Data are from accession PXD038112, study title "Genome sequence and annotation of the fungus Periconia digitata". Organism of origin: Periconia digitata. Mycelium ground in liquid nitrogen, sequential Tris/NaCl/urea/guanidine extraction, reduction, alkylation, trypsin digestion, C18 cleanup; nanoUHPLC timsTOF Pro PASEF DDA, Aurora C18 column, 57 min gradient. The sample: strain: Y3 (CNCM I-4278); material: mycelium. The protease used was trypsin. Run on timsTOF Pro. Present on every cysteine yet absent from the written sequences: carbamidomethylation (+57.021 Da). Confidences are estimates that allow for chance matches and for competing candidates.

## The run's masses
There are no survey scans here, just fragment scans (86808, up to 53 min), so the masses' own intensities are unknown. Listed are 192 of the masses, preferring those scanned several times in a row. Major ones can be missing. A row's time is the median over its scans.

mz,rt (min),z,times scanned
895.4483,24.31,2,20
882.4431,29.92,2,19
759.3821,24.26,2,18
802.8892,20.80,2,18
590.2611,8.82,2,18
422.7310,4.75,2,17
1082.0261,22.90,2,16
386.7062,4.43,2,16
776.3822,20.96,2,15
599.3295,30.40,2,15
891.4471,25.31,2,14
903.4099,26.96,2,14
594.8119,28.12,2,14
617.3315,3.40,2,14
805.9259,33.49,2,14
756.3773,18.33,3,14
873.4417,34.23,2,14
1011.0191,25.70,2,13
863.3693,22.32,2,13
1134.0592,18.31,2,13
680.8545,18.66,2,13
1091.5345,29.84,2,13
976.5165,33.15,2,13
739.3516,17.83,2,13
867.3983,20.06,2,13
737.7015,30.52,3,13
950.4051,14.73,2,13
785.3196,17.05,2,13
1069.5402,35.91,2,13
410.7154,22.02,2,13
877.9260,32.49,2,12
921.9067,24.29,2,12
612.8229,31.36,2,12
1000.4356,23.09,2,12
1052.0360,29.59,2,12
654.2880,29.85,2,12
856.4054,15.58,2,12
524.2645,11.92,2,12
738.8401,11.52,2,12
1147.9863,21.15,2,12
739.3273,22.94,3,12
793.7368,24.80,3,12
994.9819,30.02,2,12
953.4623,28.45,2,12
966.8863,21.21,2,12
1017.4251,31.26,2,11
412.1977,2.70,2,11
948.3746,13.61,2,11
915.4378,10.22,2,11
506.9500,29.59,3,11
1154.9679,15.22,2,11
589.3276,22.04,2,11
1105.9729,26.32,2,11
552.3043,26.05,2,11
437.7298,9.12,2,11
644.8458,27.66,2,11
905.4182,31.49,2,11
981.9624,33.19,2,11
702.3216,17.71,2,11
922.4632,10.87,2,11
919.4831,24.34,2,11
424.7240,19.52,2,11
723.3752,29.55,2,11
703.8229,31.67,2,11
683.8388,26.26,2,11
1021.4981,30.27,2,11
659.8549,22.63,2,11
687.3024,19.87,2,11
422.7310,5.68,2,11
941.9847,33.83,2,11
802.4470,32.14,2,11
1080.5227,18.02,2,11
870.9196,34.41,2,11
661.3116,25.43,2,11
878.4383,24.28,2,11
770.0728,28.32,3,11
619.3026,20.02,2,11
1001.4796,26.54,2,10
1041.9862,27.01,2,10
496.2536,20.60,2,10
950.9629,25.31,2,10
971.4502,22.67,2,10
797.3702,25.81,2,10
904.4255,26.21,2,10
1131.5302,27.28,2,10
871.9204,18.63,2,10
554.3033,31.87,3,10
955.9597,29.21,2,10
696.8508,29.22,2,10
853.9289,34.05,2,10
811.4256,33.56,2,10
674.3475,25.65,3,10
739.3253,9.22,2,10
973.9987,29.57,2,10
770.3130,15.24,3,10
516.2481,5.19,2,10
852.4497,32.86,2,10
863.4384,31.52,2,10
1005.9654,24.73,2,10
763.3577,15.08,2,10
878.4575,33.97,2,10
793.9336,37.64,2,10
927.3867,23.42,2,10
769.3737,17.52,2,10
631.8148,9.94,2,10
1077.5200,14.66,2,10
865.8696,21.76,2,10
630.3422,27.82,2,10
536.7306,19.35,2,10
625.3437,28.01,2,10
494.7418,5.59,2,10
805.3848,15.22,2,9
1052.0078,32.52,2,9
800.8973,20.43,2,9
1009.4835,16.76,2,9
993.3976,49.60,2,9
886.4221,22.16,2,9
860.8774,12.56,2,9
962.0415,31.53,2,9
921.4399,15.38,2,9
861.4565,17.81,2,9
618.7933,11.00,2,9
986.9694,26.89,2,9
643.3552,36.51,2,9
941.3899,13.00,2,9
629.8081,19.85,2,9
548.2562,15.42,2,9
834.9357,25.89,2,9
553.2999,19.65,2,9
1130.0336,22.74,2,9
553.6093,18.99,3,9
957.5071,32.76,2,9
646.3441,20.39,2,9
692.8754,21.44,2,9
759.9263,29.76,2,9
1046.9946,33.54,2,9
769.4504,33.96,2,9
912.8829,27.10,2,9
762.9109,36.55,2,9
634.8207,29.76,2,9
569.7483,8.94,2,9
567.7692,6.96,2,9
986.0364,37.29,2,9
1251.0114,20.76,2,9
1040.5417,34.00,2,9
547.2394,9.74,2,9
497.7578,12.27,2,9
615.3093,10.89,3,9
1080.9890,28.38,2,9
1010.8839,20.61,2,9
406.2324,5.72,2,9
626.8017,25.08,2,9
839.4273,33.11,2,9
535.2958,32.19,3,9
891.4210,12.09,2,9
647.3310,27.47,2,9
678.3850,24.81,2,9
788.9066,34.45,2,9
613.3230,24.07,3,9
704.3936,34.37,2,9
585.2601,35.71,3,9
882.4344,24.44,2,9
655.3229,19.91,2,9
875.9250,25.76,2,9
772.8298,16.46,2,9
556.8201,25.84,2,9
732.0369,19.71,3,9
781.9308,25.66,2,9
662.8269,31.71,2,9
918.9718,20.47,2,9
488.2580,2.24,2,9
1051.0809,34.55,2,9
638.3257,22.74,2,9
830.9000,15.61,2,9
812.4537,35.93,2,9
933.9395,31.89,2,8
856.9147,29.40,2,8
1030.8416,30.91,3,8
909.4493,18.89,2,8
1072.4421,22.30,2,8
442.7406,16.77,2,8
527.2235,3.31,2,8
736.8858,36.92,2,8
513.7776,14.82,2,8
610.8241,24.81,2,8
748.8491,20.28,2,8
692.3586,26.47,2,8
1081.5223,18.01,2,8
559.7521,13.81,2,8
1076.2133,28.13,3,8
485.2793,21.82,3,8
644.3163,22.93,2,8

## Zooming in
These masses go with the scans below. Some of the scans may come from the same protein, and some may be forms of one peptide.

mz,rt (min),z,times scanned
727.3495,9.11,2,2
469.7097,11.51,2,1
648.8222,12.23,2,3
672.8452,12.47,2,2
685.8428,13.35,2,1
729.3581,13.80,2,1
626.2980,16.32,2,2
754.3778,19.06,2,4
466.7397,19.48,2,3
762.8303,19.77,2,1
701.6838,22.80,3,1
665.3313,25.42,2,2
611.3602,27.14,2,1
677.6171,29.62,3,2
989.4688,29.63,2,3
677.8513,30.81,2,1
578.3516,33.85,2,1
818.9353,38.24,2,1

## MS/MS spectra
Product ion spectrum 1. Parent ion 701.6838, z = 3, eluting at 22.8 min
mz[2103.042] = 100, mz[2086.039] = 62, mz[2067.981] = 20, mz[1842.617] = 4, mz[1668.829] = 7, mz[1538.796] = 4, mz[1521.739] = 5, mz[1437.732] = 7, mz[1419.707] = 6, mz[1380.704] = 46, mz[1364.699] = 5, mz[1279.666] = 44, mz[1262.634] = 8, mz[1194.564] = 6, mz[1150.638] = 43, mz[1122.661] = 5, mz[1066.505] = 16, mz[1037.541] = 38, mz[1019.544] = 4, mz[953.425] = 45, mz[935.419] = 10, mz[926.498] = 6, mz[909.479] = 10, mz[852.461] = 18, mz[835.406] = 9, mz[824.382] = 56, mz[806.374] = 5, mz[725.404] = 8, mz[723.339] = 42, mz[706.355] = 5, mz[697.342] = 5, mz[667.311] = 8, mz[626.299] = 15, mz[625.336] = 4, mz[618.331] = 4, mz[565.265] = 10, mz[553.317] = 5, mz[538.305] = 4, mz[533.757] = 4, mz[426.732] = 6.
Candidate sequences:
1. GNRPISVQGQLETGTFGEGR	high
Interpreted peaks:
2103.042 → p
824.382 → y8
1380.704 → b13
953.425 → y9
1279.666 → b12
723.339 → y7
1037.541 → b10
852.461 → b8
1066.505 → y10
626.299 → y12++
935.419 → y9-H2O
565.265 → y5
909.479 → b9
1262.634 → b12-NH3
1437.732 → b14
1668.829 → b16-NH3
426.732 → b8++
1419.707 → b14-H2O
1194.564 → y11
806.374 → y8-H2O
1521.739 → b15-NH3
625.336 → b6
538.305 → b5
533.757 → y10++

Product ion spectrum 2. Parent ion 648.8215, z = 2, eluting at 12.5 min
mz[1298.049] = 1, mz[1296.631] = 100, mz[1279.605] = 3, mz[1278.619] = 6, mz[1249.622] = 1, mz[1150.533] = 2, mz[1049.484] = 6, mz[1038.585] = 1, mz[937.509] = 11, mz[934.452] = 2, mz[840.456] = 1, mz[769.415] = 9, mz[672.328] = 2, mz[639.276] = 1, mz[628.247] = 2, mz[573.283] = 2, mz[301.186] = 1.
Candidate sequences:
1. RDDSVVVYDTK	fairly high
Interpreted peaks:
1049.484 → b9
934.452 → b8
672.328 → b6
1150.533 → b10

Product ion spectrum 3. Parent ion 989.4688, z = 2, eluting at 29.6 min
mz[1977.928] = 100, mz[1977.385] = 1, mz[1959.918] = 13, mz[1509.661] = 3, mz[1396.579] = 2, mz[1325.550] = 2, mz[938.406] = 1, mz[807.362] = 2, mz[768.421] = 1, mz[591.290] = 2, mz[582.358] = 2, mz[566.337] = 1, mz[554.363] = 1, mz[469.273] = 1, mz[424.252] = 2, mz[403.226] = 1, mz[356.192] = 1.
Candidate sequences:
1. QGGLILADGTNMSEGMAQGK	fairly high
Interpreted peaks:
1977.928 → p
1509.661 → y15
1325.550 → y13
1396.579 → y14
807.362 → y8
582.358 → b6
591.290 → y6
469.273 → b5
768.421 → b8
938.406 → y9
356.192 → b4
554.363 → a6
403.226 → y4

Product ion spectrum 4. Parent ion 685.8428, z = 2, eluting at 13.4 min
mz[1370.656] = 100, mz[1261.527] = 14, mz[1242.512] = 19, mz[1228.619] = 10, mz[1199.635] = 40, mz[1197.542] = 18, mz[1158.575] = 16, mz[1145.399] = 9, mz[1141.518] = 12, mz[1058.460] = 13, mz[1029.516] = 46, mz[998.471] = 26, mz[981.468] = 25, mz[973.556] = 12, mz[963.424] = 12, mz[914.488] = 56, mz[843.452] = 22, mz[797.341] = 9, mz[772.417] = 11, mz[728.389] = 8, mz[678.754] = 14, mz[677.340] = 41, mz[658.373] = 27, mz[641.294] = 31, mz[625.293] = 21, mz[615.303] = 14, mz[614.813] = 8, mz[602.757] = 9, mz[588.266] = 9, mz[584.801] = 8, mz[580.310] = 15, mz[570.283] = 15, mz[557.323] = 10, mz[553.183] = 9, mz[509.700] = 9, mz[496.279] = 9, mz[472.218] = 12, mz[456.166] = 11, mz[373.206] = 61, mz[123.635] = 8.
Candidate sequences:
1. AAAQDAANTALPEK	high
Interpreted peaks:
373.206 → y3
914.488 → y9
1029.516 → y10
658.373 → y6
981.468 → b11-NH3
843.452 → y8
570.283 → y11-H2O++
772.417 → y7
1228.619 → y12
557.323 → y5
797.341 → b9-NH3
614.813 → y12++

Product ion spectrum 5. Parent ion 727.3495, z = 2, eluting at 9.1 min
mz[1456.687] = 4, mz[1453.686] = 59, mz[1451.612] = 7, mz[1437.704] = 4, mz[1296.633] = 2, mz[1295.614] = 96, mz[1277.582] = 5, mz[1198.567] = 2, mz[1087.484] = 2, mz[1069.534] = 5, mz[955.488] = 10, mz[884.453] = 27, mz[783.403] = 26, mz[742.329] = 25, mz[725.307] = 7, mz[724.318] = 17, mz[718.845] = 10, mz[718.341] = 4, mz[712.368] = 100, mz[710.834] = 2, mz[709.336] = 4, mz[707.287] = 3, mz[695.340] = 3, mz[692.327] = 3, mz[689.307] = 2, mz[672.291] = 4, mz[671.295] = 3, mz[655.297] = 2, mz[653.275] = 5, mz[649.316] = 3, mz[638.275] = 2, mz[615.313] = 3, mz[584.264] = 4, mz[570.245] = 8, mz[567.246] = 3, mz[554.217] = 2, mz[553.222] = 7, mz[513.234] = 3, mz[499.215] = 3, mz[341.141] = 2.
Candidate sequences:
1. ASPENATAPPSQQR	high
Interpreted peaks:
712.368 → y6
1295.614 → y12
1453.686 → p
884.453 → y8
783.403 → y7
742.329 → b8
724.318 → b8-H2O
955.488 → y9
718.845 → p-NH3++
570.245 → b6
553.222 → b6-NH3
725.307 → b8-NH3
1069.534 → y10
653.275 → b7-H2O
718.341 → p-H2O++
584.264 → int(PENATA)
695.340 → y6-NH3
499.215 → b5
615.313 → y5
671.295 → b7
341.141 → int(PEN)
1198.567 → y11

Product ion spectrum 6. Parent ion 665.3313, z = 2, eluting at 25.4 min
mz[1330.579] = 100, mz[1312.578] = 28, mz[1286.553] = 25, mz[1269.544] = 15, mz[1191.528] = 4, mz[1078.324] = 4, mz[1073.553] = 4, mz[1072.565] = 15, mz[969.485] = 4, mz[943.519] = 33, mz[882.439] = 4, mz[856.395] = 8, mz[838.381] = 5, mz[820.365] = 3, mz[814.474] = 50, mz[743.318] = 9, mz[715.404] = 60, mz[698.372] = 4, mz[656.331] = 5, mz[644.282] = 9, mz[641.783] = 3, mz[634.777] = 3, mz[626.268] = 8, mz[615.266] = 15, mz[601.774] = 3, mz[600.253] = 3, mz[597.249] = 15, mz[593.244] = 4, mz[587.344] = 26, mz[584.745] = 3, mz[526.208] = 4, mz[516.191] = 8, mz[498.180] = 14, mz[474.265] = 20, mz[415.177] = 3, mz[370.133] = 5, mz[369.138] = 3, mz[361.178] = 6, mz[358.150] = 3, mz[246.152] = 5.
Candidate sequences:
1. EGAEEVQILDAR	high
Interpreted peaks:
715.404 → y6
814.474 → y7
943.519 → y8
587.344 → y5
474.265 → y4
615.266 → b6
1072.565 → y9
597.249 → b6-H2O
498.180 → b5-H2O
743.318 → b7
516.191 → b5
856.395 → b8
361.178 → y3
656.331 → p-H2O++
838.381 → b8-H2O
246.152 → y2
698.372 → y6-NH3
969.485 → b9
369.138 → b4-H2O

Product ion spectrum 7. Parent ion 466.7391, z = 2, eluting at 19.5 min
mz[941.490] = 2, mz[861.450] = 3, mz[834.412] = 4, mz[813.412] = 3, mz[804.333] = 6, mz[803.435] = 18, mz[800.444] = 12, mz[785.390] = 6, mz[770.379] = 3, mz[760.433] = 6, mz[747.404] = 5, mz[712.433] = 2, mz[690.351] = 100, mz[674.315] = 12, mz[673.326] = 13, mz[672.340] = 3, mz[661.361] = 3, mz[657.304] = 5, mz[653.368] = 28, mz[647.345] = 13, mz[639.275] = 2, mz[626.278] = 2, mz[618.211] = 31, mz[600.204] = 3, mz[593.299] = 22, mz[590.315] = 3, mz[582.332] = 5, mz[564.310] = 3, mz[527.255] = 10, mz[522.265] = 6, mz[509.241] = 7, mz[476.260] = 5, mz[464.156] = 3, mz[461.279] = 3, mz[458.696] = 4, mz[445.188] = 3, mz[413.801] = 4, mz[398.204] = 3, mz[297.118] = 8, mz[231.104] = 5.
Candidate sequences:
1. EIPAEFAR	medium
Interpreted peaks:
690.351 → y6
593.299 → y5
803.435 → y7
673.326 → y6-NH3
522.265 → y4
672.340 → y6-H2O

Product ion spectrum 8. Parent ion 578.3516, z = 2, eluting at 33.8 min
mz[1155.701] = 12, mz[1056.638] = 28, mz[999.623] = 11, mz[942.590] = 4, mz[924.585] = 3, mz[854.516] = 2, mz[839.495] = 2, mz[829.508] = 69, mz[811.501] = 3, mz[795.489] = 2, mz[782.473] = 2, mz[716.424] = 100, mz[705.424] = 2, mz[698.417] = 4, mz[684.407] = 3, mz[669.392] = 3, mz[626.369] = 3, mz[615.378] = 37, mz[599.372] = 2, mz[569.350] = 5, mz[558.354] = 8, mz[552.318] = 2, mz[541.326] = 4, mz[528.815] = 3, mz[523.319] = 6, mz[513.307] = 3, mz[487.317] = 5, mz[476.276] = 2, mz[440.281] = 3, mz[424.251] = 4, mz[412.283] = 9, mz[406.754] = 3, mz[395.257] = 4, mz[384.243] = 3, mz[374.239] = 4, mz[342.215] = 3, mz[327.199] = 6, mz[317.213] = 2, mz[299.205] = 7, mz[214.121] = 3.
Candidate sequences:
1. VGGLLTGALGLGK	high
Interpreted peaks:
716.424 → y8
829.508 → y9
615.378 → y7
1056.638 → y12
1155.701 → p
999.623 → y11
558.354 → y6
299.205 → y3-H2O
523.319 → b6-H2O
327.199 → b4
569.350 → p-H2O++
487.317 → y5
374.239 → y4
541.326 → b6
942.590 → y10
698.417 → y8-H2O
811.501 → y9-H2O
440.281 → b5
214.121 → b3
924.585 → y10-H2O
528.815 → y12++
669.392 → b8
406.754 → y9-NH3++
839.495 → b10
782.473 → b9
317.213 → y3

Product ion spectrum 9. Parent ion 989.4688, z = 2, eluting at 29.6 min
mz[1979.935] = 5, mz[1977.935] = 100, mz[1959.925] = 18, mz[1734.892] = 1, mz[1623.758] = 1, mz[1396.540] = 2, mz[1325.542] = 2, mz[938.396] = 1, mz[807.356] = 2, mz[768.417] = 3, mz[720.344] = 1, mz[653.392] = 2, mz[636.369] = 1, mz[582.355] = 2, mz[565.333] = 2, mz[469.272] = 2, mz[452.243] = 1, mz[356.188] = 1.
The same precursor as scan 3 and at about the same time. The peaks in common include scan 3's b4, b5, b6, b8, y8, y9 and y13.
Candidate sequences:
1. QGGLILADGTNMSEGMAQGK	fairly high
Interpreted peaks:
768.417 → b8
469.272 → b5
807.356 → y8
582.355 → b6
653.392 → b7
565.333 → b6-NH3
1325.542 → y13
356.188 → b4
636.369 → b7-NH3
452.243 → b5-NH3
938.396 → y9

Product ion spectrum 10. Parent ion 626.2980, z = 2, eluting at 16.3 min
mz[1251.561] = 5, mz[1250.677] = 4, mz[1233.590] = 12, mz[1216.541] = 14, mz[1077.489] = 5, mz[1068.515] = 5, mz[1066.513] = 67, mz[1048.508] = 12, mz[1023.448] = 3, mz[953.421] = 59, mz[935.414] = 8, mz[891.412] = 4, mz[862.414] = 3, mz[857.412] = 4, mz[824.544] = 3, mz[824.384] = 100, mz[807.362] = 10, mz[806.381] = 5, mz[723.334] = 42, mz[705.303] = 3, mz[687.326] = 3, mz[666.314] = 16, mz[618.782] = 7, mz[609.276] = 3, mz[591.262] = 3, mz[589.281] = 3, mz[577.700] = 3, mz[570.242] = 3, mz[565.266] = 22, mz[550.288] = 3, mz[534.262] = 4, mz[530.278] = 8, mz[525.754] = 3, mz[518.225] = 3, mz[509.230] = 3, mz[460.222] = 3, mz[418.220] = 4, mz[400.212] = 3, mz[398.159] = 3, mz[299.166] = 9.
Relative to scan 1, the neutral mass is about 851.45 Da lighter. Recurring here: that scan's y5, y7, y8, y9 and y10.
Candidate sequences:
1. GQLETGTFGEGR	high
Interpreted peaks:
824.384 → y8
1066.513 → y10
953.421 → y9
723.334 → y7
565.266 → y5
666.314 → y6
1048.508 → y10-H2O
807.362 → y8-NH3
299.166 → b3
935.414 → y9-H2O
806.381 → y8-H2O
1077.489 → b11
891.412 → b9
687.326 → b7
589.281 → y11-NH3++

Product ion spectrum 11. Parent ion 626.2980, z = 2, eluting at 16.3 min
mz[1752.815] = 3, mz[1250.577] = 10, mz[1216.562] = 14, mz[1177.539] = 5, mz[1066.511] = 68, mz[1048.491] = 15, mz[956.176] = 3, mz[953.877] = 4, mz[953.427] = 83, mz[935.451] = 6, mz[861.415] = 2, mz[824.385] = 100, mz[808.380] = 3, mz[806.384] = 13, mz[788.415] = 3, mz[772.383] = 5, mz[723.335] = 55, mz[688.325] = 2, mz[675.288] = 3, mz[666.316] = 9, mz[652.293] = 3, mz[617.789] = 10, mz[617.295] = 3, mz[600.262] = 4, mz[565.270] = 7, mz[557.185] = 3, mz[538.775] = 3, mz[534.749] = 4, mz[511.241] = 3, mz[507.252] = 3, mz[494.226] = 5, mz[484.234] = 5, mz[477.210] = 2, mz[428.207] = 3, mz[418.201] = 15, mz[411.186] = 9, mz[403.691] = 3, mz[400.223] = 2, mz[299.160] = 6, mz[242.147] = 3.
Same precursor as scan 10 and at about the same time. The peaks in common include scan 10's y5, y6, y7, y8, y9 and y10.
Candidate sequences:
1. GQLETGTFGEGR	high
Interpreted peaks:
824.385 → y8
953.427 → y9
1066.511 → y10
723.335 → y7
418.201 → y4
1048.491 → y10-H2O
617.789 → p-NH3++
411.186 → b4-NH3
666.316 → y6
565.270 → y5
1177.539 → y11-NH3
428.207 → b4
242.147 → int(QL)
617.295 → p-H2O++
403.691 → y8-H2O++

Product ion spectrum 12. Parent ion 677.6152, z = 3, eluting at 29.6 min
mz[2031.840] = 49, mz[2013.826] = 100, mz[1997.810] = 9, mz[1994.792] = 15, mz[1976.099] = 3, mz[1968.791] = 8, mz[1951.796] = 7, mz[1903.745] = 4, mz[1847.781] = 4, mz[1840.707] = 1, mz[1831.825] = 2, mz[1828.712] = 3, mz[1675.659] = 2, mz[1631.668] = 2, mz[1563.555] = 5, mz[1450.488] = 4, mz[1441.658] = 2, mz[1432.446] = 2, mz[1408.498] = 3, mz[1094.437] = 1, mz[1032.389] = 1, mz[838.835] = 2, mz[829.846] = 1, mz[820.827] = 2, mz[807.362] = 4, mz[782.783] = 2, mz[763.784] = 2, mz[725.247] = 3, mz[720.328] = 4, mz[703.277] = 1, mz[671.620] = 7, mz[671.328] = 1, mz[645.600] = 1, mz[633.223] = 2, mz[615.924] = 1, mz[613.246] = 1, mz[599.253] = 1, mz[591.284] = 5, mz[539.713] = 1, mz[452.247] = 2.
Candidate sequences:
1. QGGLILADGTNMSEGMAQGK with an iron(III) ion in place of three protons (+52.911 Da) (unlocalised)	low
Interpreted peaks:
671.620 → p-H2O+++
591.284 → y6
807.362 → y8
720.328 → y7
1828.712 → y18-NH3
725.247 → y14++
1675.659 → y16
1432.446 → y14-NH3
452.247 → b5-NH3
615.924 → y18+++

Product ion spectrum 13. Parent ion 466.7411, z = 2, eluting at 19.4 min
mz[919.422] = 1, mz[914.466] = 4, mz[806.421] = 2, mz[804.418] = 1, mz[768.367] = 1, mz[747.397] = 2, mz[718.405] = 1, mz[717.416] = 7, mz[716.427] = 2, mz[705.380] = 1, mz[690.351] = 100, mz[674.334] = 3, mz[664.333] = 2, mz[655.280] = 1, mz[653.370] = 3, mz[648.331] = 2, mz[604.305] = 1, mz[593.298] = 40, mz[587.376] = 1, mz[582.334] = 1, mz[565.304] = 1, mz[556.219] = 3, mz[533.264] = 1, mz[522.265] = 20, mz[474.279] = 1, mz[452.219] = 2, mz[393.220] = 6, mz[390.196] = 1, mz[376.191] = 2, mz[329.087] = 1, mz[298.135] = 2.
Candidate sequences:
1. EIPAEFAR	medium
Interpreted peaks:
690.351 → y6
593.298 → y5
522.265 → y4
393.220 → y3
376.191 → y3-NH3

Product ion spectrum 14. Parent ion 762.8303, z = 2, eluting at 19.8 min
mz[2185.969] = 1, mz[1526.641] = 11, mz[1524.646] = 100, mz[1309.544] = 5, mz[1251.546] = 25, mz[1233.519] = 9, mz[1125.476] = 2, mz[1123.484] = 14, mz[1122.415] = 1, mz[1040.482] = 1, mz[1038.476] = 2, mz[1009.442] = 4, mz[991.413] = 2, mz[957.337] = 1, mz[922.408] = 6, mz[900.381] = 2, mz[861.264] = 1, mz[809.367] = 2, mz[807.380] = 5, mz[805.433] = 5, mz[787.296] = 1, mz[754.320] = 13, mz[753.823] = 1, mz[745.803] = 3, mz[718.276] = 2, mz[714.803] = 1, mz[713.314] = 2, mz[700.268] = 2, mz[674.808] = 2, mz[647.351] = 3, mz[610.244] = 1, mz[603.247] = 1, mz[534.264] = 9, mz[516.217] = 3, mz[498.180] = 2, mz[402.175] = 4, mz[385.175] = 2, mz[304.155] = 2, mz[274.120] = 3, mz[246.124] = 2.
Candidate sequences:
1. CLQNSDCIMVER	high
Interpreted peaks:
1524.646 → p
1251.546 → y10
1123.484 → y9
754.320 → p-NH3++
534.264 → y4
1233.519 → y10-H2O
922.408 → y7
807.380 → y6
1009.442 → y8
402.175 → b3
516.217 → b4
647.351 → y5
274.120 → b2
718.276 → b6
246.124 → a2
991.413 → b8
700.268 → b6-H2O
304.155 → y2
753.823 → p-H2O++
861.264 → b7-NH3
603.247 → b5
1122.415 → b9

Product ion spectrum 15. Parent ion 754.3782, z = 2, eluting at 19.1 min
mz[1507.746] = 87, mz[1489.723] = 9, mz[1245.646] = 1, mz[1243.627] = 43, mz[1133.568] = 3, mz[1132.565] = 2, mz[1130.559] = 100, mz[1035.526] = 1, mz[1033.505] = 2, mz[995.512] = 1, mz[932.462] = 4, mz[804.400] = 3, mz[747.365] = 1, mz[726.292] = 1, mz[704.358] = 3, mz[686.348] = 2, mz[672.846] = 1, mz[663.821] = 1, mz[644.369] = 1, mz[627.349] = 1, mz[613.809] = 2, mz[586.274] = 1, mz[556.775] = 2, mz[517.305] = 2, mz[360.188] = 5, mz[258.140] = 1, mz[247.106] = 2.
Candidate sequences:
1. YTLPTQCQQLQK	high
Interpreted peaks:
1130.559 → y9
1507.746 → p
360.188 → b3-H2O
932.462 → y7
804.400 → y6
704.358 → b6
1033.505 → y8
556.775 → y9-H2O++
613.809 → y10-NH3++
686.348 → b6-H2O
247.106 → b2-H2O
672.846 → y11++
644.369 → y5
627.349 → y5-NH3

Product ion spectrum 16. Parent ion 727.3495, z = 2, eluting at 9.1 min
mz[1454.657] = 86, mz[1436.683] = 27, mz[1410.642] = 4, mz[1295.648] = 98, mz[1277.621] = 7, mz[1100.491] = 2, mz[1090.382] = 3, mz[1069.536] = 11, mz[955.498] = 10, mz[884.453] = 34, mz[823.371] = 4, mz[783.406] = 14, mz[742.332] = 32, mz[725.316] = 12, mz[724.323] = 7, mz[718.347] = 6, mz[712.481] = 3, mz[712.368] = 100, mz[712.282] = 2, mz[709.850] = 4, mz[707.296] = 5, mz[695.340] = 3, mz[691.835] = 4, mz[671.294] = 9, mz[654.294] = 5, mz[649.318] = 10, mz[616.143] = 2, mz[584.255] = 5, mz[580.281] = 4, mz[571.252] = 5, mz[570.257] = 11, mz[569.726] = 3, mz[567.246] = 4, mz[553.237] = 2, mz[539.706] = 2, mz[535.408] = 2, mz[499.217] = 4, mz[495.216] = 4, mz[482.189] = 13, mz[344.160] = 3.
Same precursor as scan 5 and at about the same time. Recurring here: that scan's b6, b7, b8, y6, y7, y8, y9 and y10.
Candidate sequences:
1. ASPENATAPPSQQR	high
Interpreted peaks:
712.368 → y6
1295.648 → y12
884.453 → y8
742.332 → b8
783.406 → y7
482.189 → b5-NH3
725.316 → b8-NH3
570.257 → b6
1069.536 → y10
955.498 → y9
671.294 → b7
1277.621 → y12-H2O
724.323 → b8-H2O
718.347 → p-H2O++
691.835 → y13++
499.217 → b5
695.340 → y6-NH3

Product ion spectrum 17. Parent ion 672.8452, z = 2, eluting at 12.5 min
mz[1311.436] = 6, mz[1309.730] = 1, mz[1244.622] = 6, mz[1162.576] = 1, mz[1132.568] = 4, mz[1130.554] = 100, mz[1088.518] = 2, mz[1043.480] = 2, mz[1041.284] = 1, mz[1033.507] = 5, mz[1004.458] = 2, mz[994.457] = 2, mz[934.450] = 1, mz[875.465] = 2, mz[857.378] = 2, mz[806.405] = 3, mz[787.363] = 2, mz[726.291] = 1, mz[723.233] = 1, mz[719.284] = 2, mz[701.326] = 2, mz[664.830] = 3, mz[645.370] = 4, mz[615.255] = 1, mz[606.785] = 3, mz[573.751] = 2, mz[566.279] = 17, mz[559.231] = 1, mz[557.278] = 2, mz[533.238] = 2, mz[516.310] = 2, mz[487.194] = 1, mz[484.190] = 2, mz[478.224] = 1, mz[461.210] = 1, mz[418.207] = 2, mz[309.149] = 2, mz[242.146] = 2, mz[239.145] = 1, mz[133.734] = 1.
Candidate sequences: unidentified

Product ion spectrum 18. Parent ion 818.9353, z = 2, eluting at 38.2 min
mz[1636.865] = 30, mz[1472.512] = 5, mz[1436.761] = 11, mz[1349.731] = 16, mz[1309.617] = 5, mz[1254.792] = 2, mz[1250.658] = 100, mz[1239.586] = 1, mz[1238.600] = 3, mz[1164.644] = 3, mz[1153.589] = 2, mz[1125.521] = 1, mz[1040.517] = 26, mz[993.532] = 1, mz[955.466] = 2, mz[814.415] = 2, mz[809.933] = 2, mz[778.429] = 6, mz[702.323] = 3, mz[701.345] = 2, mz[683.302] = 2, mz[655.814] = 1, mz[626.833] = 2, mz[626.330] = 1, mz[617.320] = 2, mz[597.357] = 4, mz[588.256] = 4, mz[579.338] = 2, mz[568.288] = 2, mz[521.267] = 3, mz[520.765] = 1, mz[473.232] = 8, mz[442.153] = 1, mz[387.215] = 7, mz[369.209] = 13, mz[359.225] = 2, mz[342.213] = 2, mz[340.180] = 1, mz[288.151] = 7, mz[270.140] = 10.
Candidate sequences:
1. SISVPLPELLDPNDK	high
Interpreted peaks:
1250.658 → y11
1636.865 → p
1040.517 → y9
1349.731 → y12
369.209 → b4-H2O
1436.761 → y13
270.140 → b3-H2O
473.232 → y4
387.215 → b4
288.151 → b3
597.357 → b6
588.256 → y5
1164.644 → b11
809.933 → p-H2O++
359.225 → a4
701.345 → y6
617.320 → y11-NH3++
579.338 → b6-H2O
1153.589 → y10
814.415 → y7
442.153 → int(DPND)
520.765 → y9++

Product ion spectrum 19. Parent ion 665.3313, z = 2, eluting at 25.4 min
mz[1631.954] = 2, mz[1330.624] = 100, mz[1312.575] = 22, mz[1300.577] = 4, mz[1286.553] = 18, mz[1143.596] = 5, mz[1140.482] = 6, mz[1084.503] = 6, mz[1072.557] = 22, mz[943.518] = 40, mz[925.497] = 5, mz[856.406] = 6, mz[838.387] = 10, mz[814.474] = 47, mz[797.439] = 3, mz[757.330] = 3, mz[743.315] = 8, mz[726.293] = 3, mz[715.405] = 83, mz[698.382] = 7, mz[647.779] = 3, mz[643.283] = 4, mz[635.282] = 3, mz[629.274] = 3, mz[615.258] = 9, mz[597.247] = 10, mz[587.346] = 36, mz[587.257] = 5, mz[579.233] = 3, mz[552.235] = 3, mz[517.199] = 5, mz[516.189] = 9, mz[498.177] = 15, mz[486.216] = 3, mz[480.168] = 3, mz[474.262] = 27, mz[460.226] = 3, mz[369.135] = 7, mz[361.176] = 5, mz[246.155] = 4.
The same precursor as scan 6 and at about the same time. Recurring here: that scan's y2, y3, y4, y5, y6, y7, y8 and y9.
Candidate sequences:
1. EGAEEVQILDAR	high
Interpreted peaks:
715.405 → y6
814.474 → y7
943.518 → y8
587.346 → y5
474.262 → y4
1072.557 → y9
498.177 → b5-H2O
838.387 → b8-H2O
597.247 → b6-H2O
516.189 → b5
615.258 → b6
743.315 → b7
369.135 → b4-H2O
698.382 → y6-NH3
856.406 → b8
1084.503 → b10
361.176 → y3
1143.596 → y10
925.497 → y8-H2O
246.155 → y2
797.439 → y7-NH3
486.216 → int(EEVQ)
726.293 → b7-NH3

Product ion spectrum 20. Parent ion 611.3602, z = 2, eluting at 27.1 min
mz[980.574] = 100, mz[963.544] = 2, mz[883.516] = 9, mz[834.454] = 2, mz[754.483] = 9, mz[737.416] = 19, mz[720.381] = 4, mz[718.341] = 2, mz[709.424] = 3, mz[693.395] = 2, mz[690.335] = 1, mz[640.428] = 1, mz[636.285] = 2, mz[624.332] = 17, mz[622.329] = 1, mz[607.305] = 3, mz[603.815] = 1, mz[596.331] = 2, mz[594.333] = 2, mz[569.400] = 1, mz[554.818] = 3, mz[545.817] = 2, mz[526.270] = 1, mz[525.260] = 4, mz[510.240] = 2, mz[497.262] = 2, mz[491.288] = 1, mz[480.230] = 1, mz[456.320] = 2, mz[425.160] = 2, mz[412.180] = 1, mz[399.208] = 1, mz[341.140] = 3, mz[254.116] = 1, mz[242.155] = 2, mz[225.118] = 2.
Candidate sequences:
1. LQPENAIVLPK	high
Interpreted peaks:
980.574 → y9
624.332 → int(PENAIV)
883.516 → y8
754.483 → y7
554.818 → y10++
545.817 → y10-H2O++
963.544 → y9-NH3
456.320 → y4
569.400 → y5
412.180 → int(PENA)
640.428 → y6

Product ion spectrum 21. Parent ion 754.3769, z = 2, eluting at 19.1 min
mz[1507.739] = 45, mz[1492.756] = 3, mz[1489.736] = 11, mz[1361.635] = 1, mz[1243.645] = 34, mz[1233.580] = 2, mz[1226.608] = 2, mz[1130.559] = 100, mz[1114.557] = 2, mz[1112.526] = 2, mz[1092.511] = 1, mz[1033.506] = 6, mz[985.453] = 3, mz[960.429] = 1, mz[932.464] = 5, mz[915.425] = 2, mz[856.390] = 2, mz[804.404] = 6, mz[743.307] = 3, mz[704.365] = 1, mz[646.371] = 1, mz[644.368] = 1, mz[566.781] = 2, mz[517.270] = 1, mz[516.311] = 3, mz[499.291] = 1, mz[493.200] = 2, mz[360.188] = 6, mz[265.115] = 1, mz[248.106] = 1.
The same precursor as scan 15 and at about the same time. Shared peaks include that scan's b6, y5, y6, y7, y8 and y9.
Candidate sequences:
1. YTLPTQCQQLQK	high
Interpreted peaks:
1130.559 → y9
1243.645 → y10
1033.506 → y8
804.404 → y6
360.188 → b3-H2O
932.464 → y7
516.311 → y4
743.307 → int(PTQCQQ)
915.425 → y7-NH3
1233.580 → b10
1226.608 → y10-NH3
499.291 → y4-NH3
265.115 → b2
704.365 → b6
1361.635 → b11
644.368 → y5

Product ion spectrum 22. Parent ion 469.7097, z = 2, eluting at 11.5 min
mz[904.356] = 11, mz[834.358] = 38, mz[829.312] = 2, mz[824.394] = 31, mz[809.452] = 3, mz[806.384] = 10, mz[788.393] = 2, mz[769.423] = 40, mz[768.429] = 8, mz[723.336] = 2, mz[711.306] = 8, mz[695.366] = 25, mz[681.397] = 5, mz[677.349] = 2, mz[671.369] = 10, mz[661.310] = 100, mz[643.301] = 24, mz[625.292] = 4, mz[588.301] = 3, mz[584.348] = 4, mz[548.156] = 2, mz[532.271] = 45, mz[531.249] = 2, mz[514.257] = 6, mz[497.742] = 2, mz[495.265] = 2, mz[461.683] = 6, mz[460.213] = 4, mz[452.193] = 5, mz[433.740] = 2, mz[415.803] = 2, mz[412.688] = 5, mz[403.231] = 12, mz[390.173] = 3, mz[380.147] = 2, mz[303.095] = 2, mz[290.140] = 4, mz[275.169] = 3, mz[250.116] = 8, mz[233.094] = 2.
Candidate sequences:
1. NYEELDR	high
Interpreted peaks:
661.310 → y5
532.271 → y4
824.394 → y6
643.301 → y5-H2O
403.231 → y3
806.384 → y6-H2O
250.116 → a2
514.257 → y4-H2O
412.688 → y6++

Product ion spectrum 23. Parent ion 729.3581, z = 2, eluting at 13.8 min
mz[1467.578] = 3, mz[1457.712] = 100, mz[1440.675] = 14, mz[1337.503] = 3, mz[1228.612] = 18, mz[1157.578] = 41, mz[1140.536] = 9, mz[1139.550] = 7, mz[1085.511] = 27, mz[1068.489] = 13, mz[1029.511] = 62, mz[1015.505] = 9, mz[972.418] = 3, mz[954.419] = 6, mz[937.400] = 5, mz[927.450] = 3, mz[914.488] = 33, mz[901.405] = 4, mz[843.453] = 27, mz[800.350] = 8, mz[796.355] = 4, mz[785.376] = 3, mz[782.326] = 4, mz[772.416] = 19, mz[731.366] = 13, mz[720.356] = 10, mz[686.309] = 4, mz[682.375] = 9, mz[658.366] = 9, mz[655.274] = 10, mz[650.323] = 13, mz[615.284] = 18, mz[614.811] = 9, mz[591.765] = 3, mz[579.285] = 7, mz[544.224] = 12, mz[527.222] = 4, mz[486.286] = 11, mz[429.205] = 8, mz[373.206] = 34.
Relative to scan 4, this peptide measures about 87.03 Da heavier. The peaks in common include scan 4's y3, y6, y7, y8, y9, y10, y12 and y12++.
Candidate sequences:
1. SAAAQDAANTALPEK	high
Interpreted peaks:
1457.712 → p
1029.511 → y10
1157.578 → y11
373.206 → y3
914.488 → y9
1085.511 → b12
843.453 → y8
772.416 → y7
615.284 → b7
1228.612 → y12
650.323 → y13++
1068.489 → b12-NH3
544.224 → b6
486.286 → y4
720.356 → p-H2O++
614.811 → y12++
1140.536 → y11-NH3
658.366 → y6
429.205 → b5
800.350 → b9
1139.550 → y11-H2O
579.285 → y11++
954.419 → b11-H2O
782.326 → b9-H2O
686.309 → b8
901.405 → b10
972.418 → b11

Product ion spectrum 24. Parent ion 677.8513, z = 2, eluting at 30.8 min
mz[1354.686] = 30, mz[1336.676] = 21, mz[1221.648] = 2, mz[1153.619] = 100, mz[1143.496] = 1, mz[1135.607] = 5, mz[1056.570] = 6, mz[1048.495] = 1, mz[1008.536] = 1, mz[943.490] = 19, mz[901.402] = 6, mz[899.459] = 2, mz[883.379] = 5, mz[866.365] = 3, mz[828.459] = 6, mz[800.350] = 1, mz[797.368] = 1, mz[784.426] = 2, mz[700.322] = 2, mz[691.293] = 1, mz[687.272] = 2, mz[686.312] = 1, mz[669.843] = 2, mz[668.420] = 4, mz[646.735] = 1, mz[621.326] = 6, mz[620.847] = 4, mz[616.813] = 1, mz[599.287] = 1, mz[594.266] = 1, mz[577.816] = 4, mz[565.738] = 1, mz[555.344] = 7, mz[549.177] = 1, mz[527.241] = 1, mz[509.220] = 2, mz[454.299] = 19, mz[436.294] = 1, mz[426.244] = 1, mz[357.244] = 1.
Candidate sequences:
1. NSPIDCLTPPLK	high
Interpreted peaks:
1153.619 → y10
1354.686 → p
943.490 → y8
454.299 → y4
555.344 → y5
1056.570 → y9
901.402 → b8
828.459 → y7
1135.607 → y10-H2O
668.420 → y6
687.272 → b6
527.241 → b5
800.350 → b7
357.244 → y3

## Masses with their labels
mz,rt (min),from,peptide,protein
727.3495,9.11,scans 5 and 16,ASPENATAPPSQQR,Mitochondrial import inner membrane translocase subunit TIM50 (A0A9W4XK09)
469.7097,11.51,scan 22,NYEELDR,Mitochondrial import inner membrane translocase subunit TIM50 (A0A9W4XK09)
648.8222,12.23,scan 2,RDDSVVVYDTK,Rhodanese domain-containing protein (A0A9W4XN83)
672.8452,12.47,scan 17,unlabelled,-
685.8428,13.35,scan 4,AAAQDAANTALPEK,Mitochondrial import inner membrane translocase subunit TIM50 (A0A9W4XK09)
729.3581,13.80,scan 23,SAAAQDAANTALPEK,Mitochondrial import inner membrane translocase subunit TIM50 (A0A9W4XK09)
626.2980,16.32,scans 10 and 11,GQLETGTFGEGR,Uncharacterized protein (A0A9W4U5R6)
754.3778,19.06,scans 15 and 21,YTLPTQCQQLQK,Uncharacterized protein (A0A9W4U5R6)
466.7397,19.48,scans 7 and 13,EIPAEFAR (uncertain),"Mitochondrial import inner membrane translocase subunit TIM50 (A0A9W4XK09), if the peptide is right"
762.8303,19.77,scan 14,CLQNSDCIMVER,Uncharacterized protein (A0A9W4U5R6)
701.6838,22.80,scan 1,GNRPISVQGQLETGTFGEGR,Uncharacterized protein (A0A9W4U5R6)
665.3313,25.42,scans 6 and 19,EGAEEVQILDAR,Rhodanese domain-containing protein (A0A9W4XN83)
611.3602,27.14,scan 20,LQPENAIVLPK,Mitochondrial import inner membrane translocase subunit TIM50 (A0A9W4XK09)
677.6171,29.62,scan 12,"QGGLILADGTNMSEGMAQGK, carrying an iron(III) ion in place of three protons (+52.911 Da) at an undetermined site (only a guess)","Mitochondrial import inner membrane translocase subunit TIM50 (A0A9W4XK09), if the peptide is right"
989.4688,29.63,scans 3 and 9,QGGLILADGTNMSEGMAQGK,Mitochondrial import inner membrane translocase subunit TIM50 (A0A9W4XK09)
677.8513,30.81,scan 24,NSPIDCLTPPLK,Uncharacterized protein (A0A9W4U5R6)
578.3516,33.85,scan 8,VGGLLTGALGLGK,Mitochondrial import inner membrane translocase subunit TIM50 (A0A9W4XK09)
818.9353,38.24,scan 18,SISVPLPELLDPNDK,Rhodanese domain-containing protein (A0A9W4XN83)

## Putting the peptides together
- Scans 1, 10, 11, 14, 15, 21 and 24: 5 peptides of Uncharacterized protein (PDIGIT_LOCUS2803, A0A9W4U5R6). These scans cover residues 15-50 and 68-87 of its 128 residues.
- Scans 2, 6, 18 and 19: 3 peptides of Rhodanese domain-containing protein (PDIGIT_LOCUS10903, A0A9W4XN83). These scans cover residues 129-139, 216-227 and 251-265 of its 340 residues.
- Scans 3, 4, 5, 8, 9, 16, 20, 22 and 23: 7 peptides of Mitochondrial import inner membrane translocase subunit TIM50 (PDIGIT_LOCUS7857, A0A9W4XK09). These scans cover residues 370-380, 453-485, 498-504 and 543-571 of its 571 residues. Scans 7, 12 and 13 may belong here too.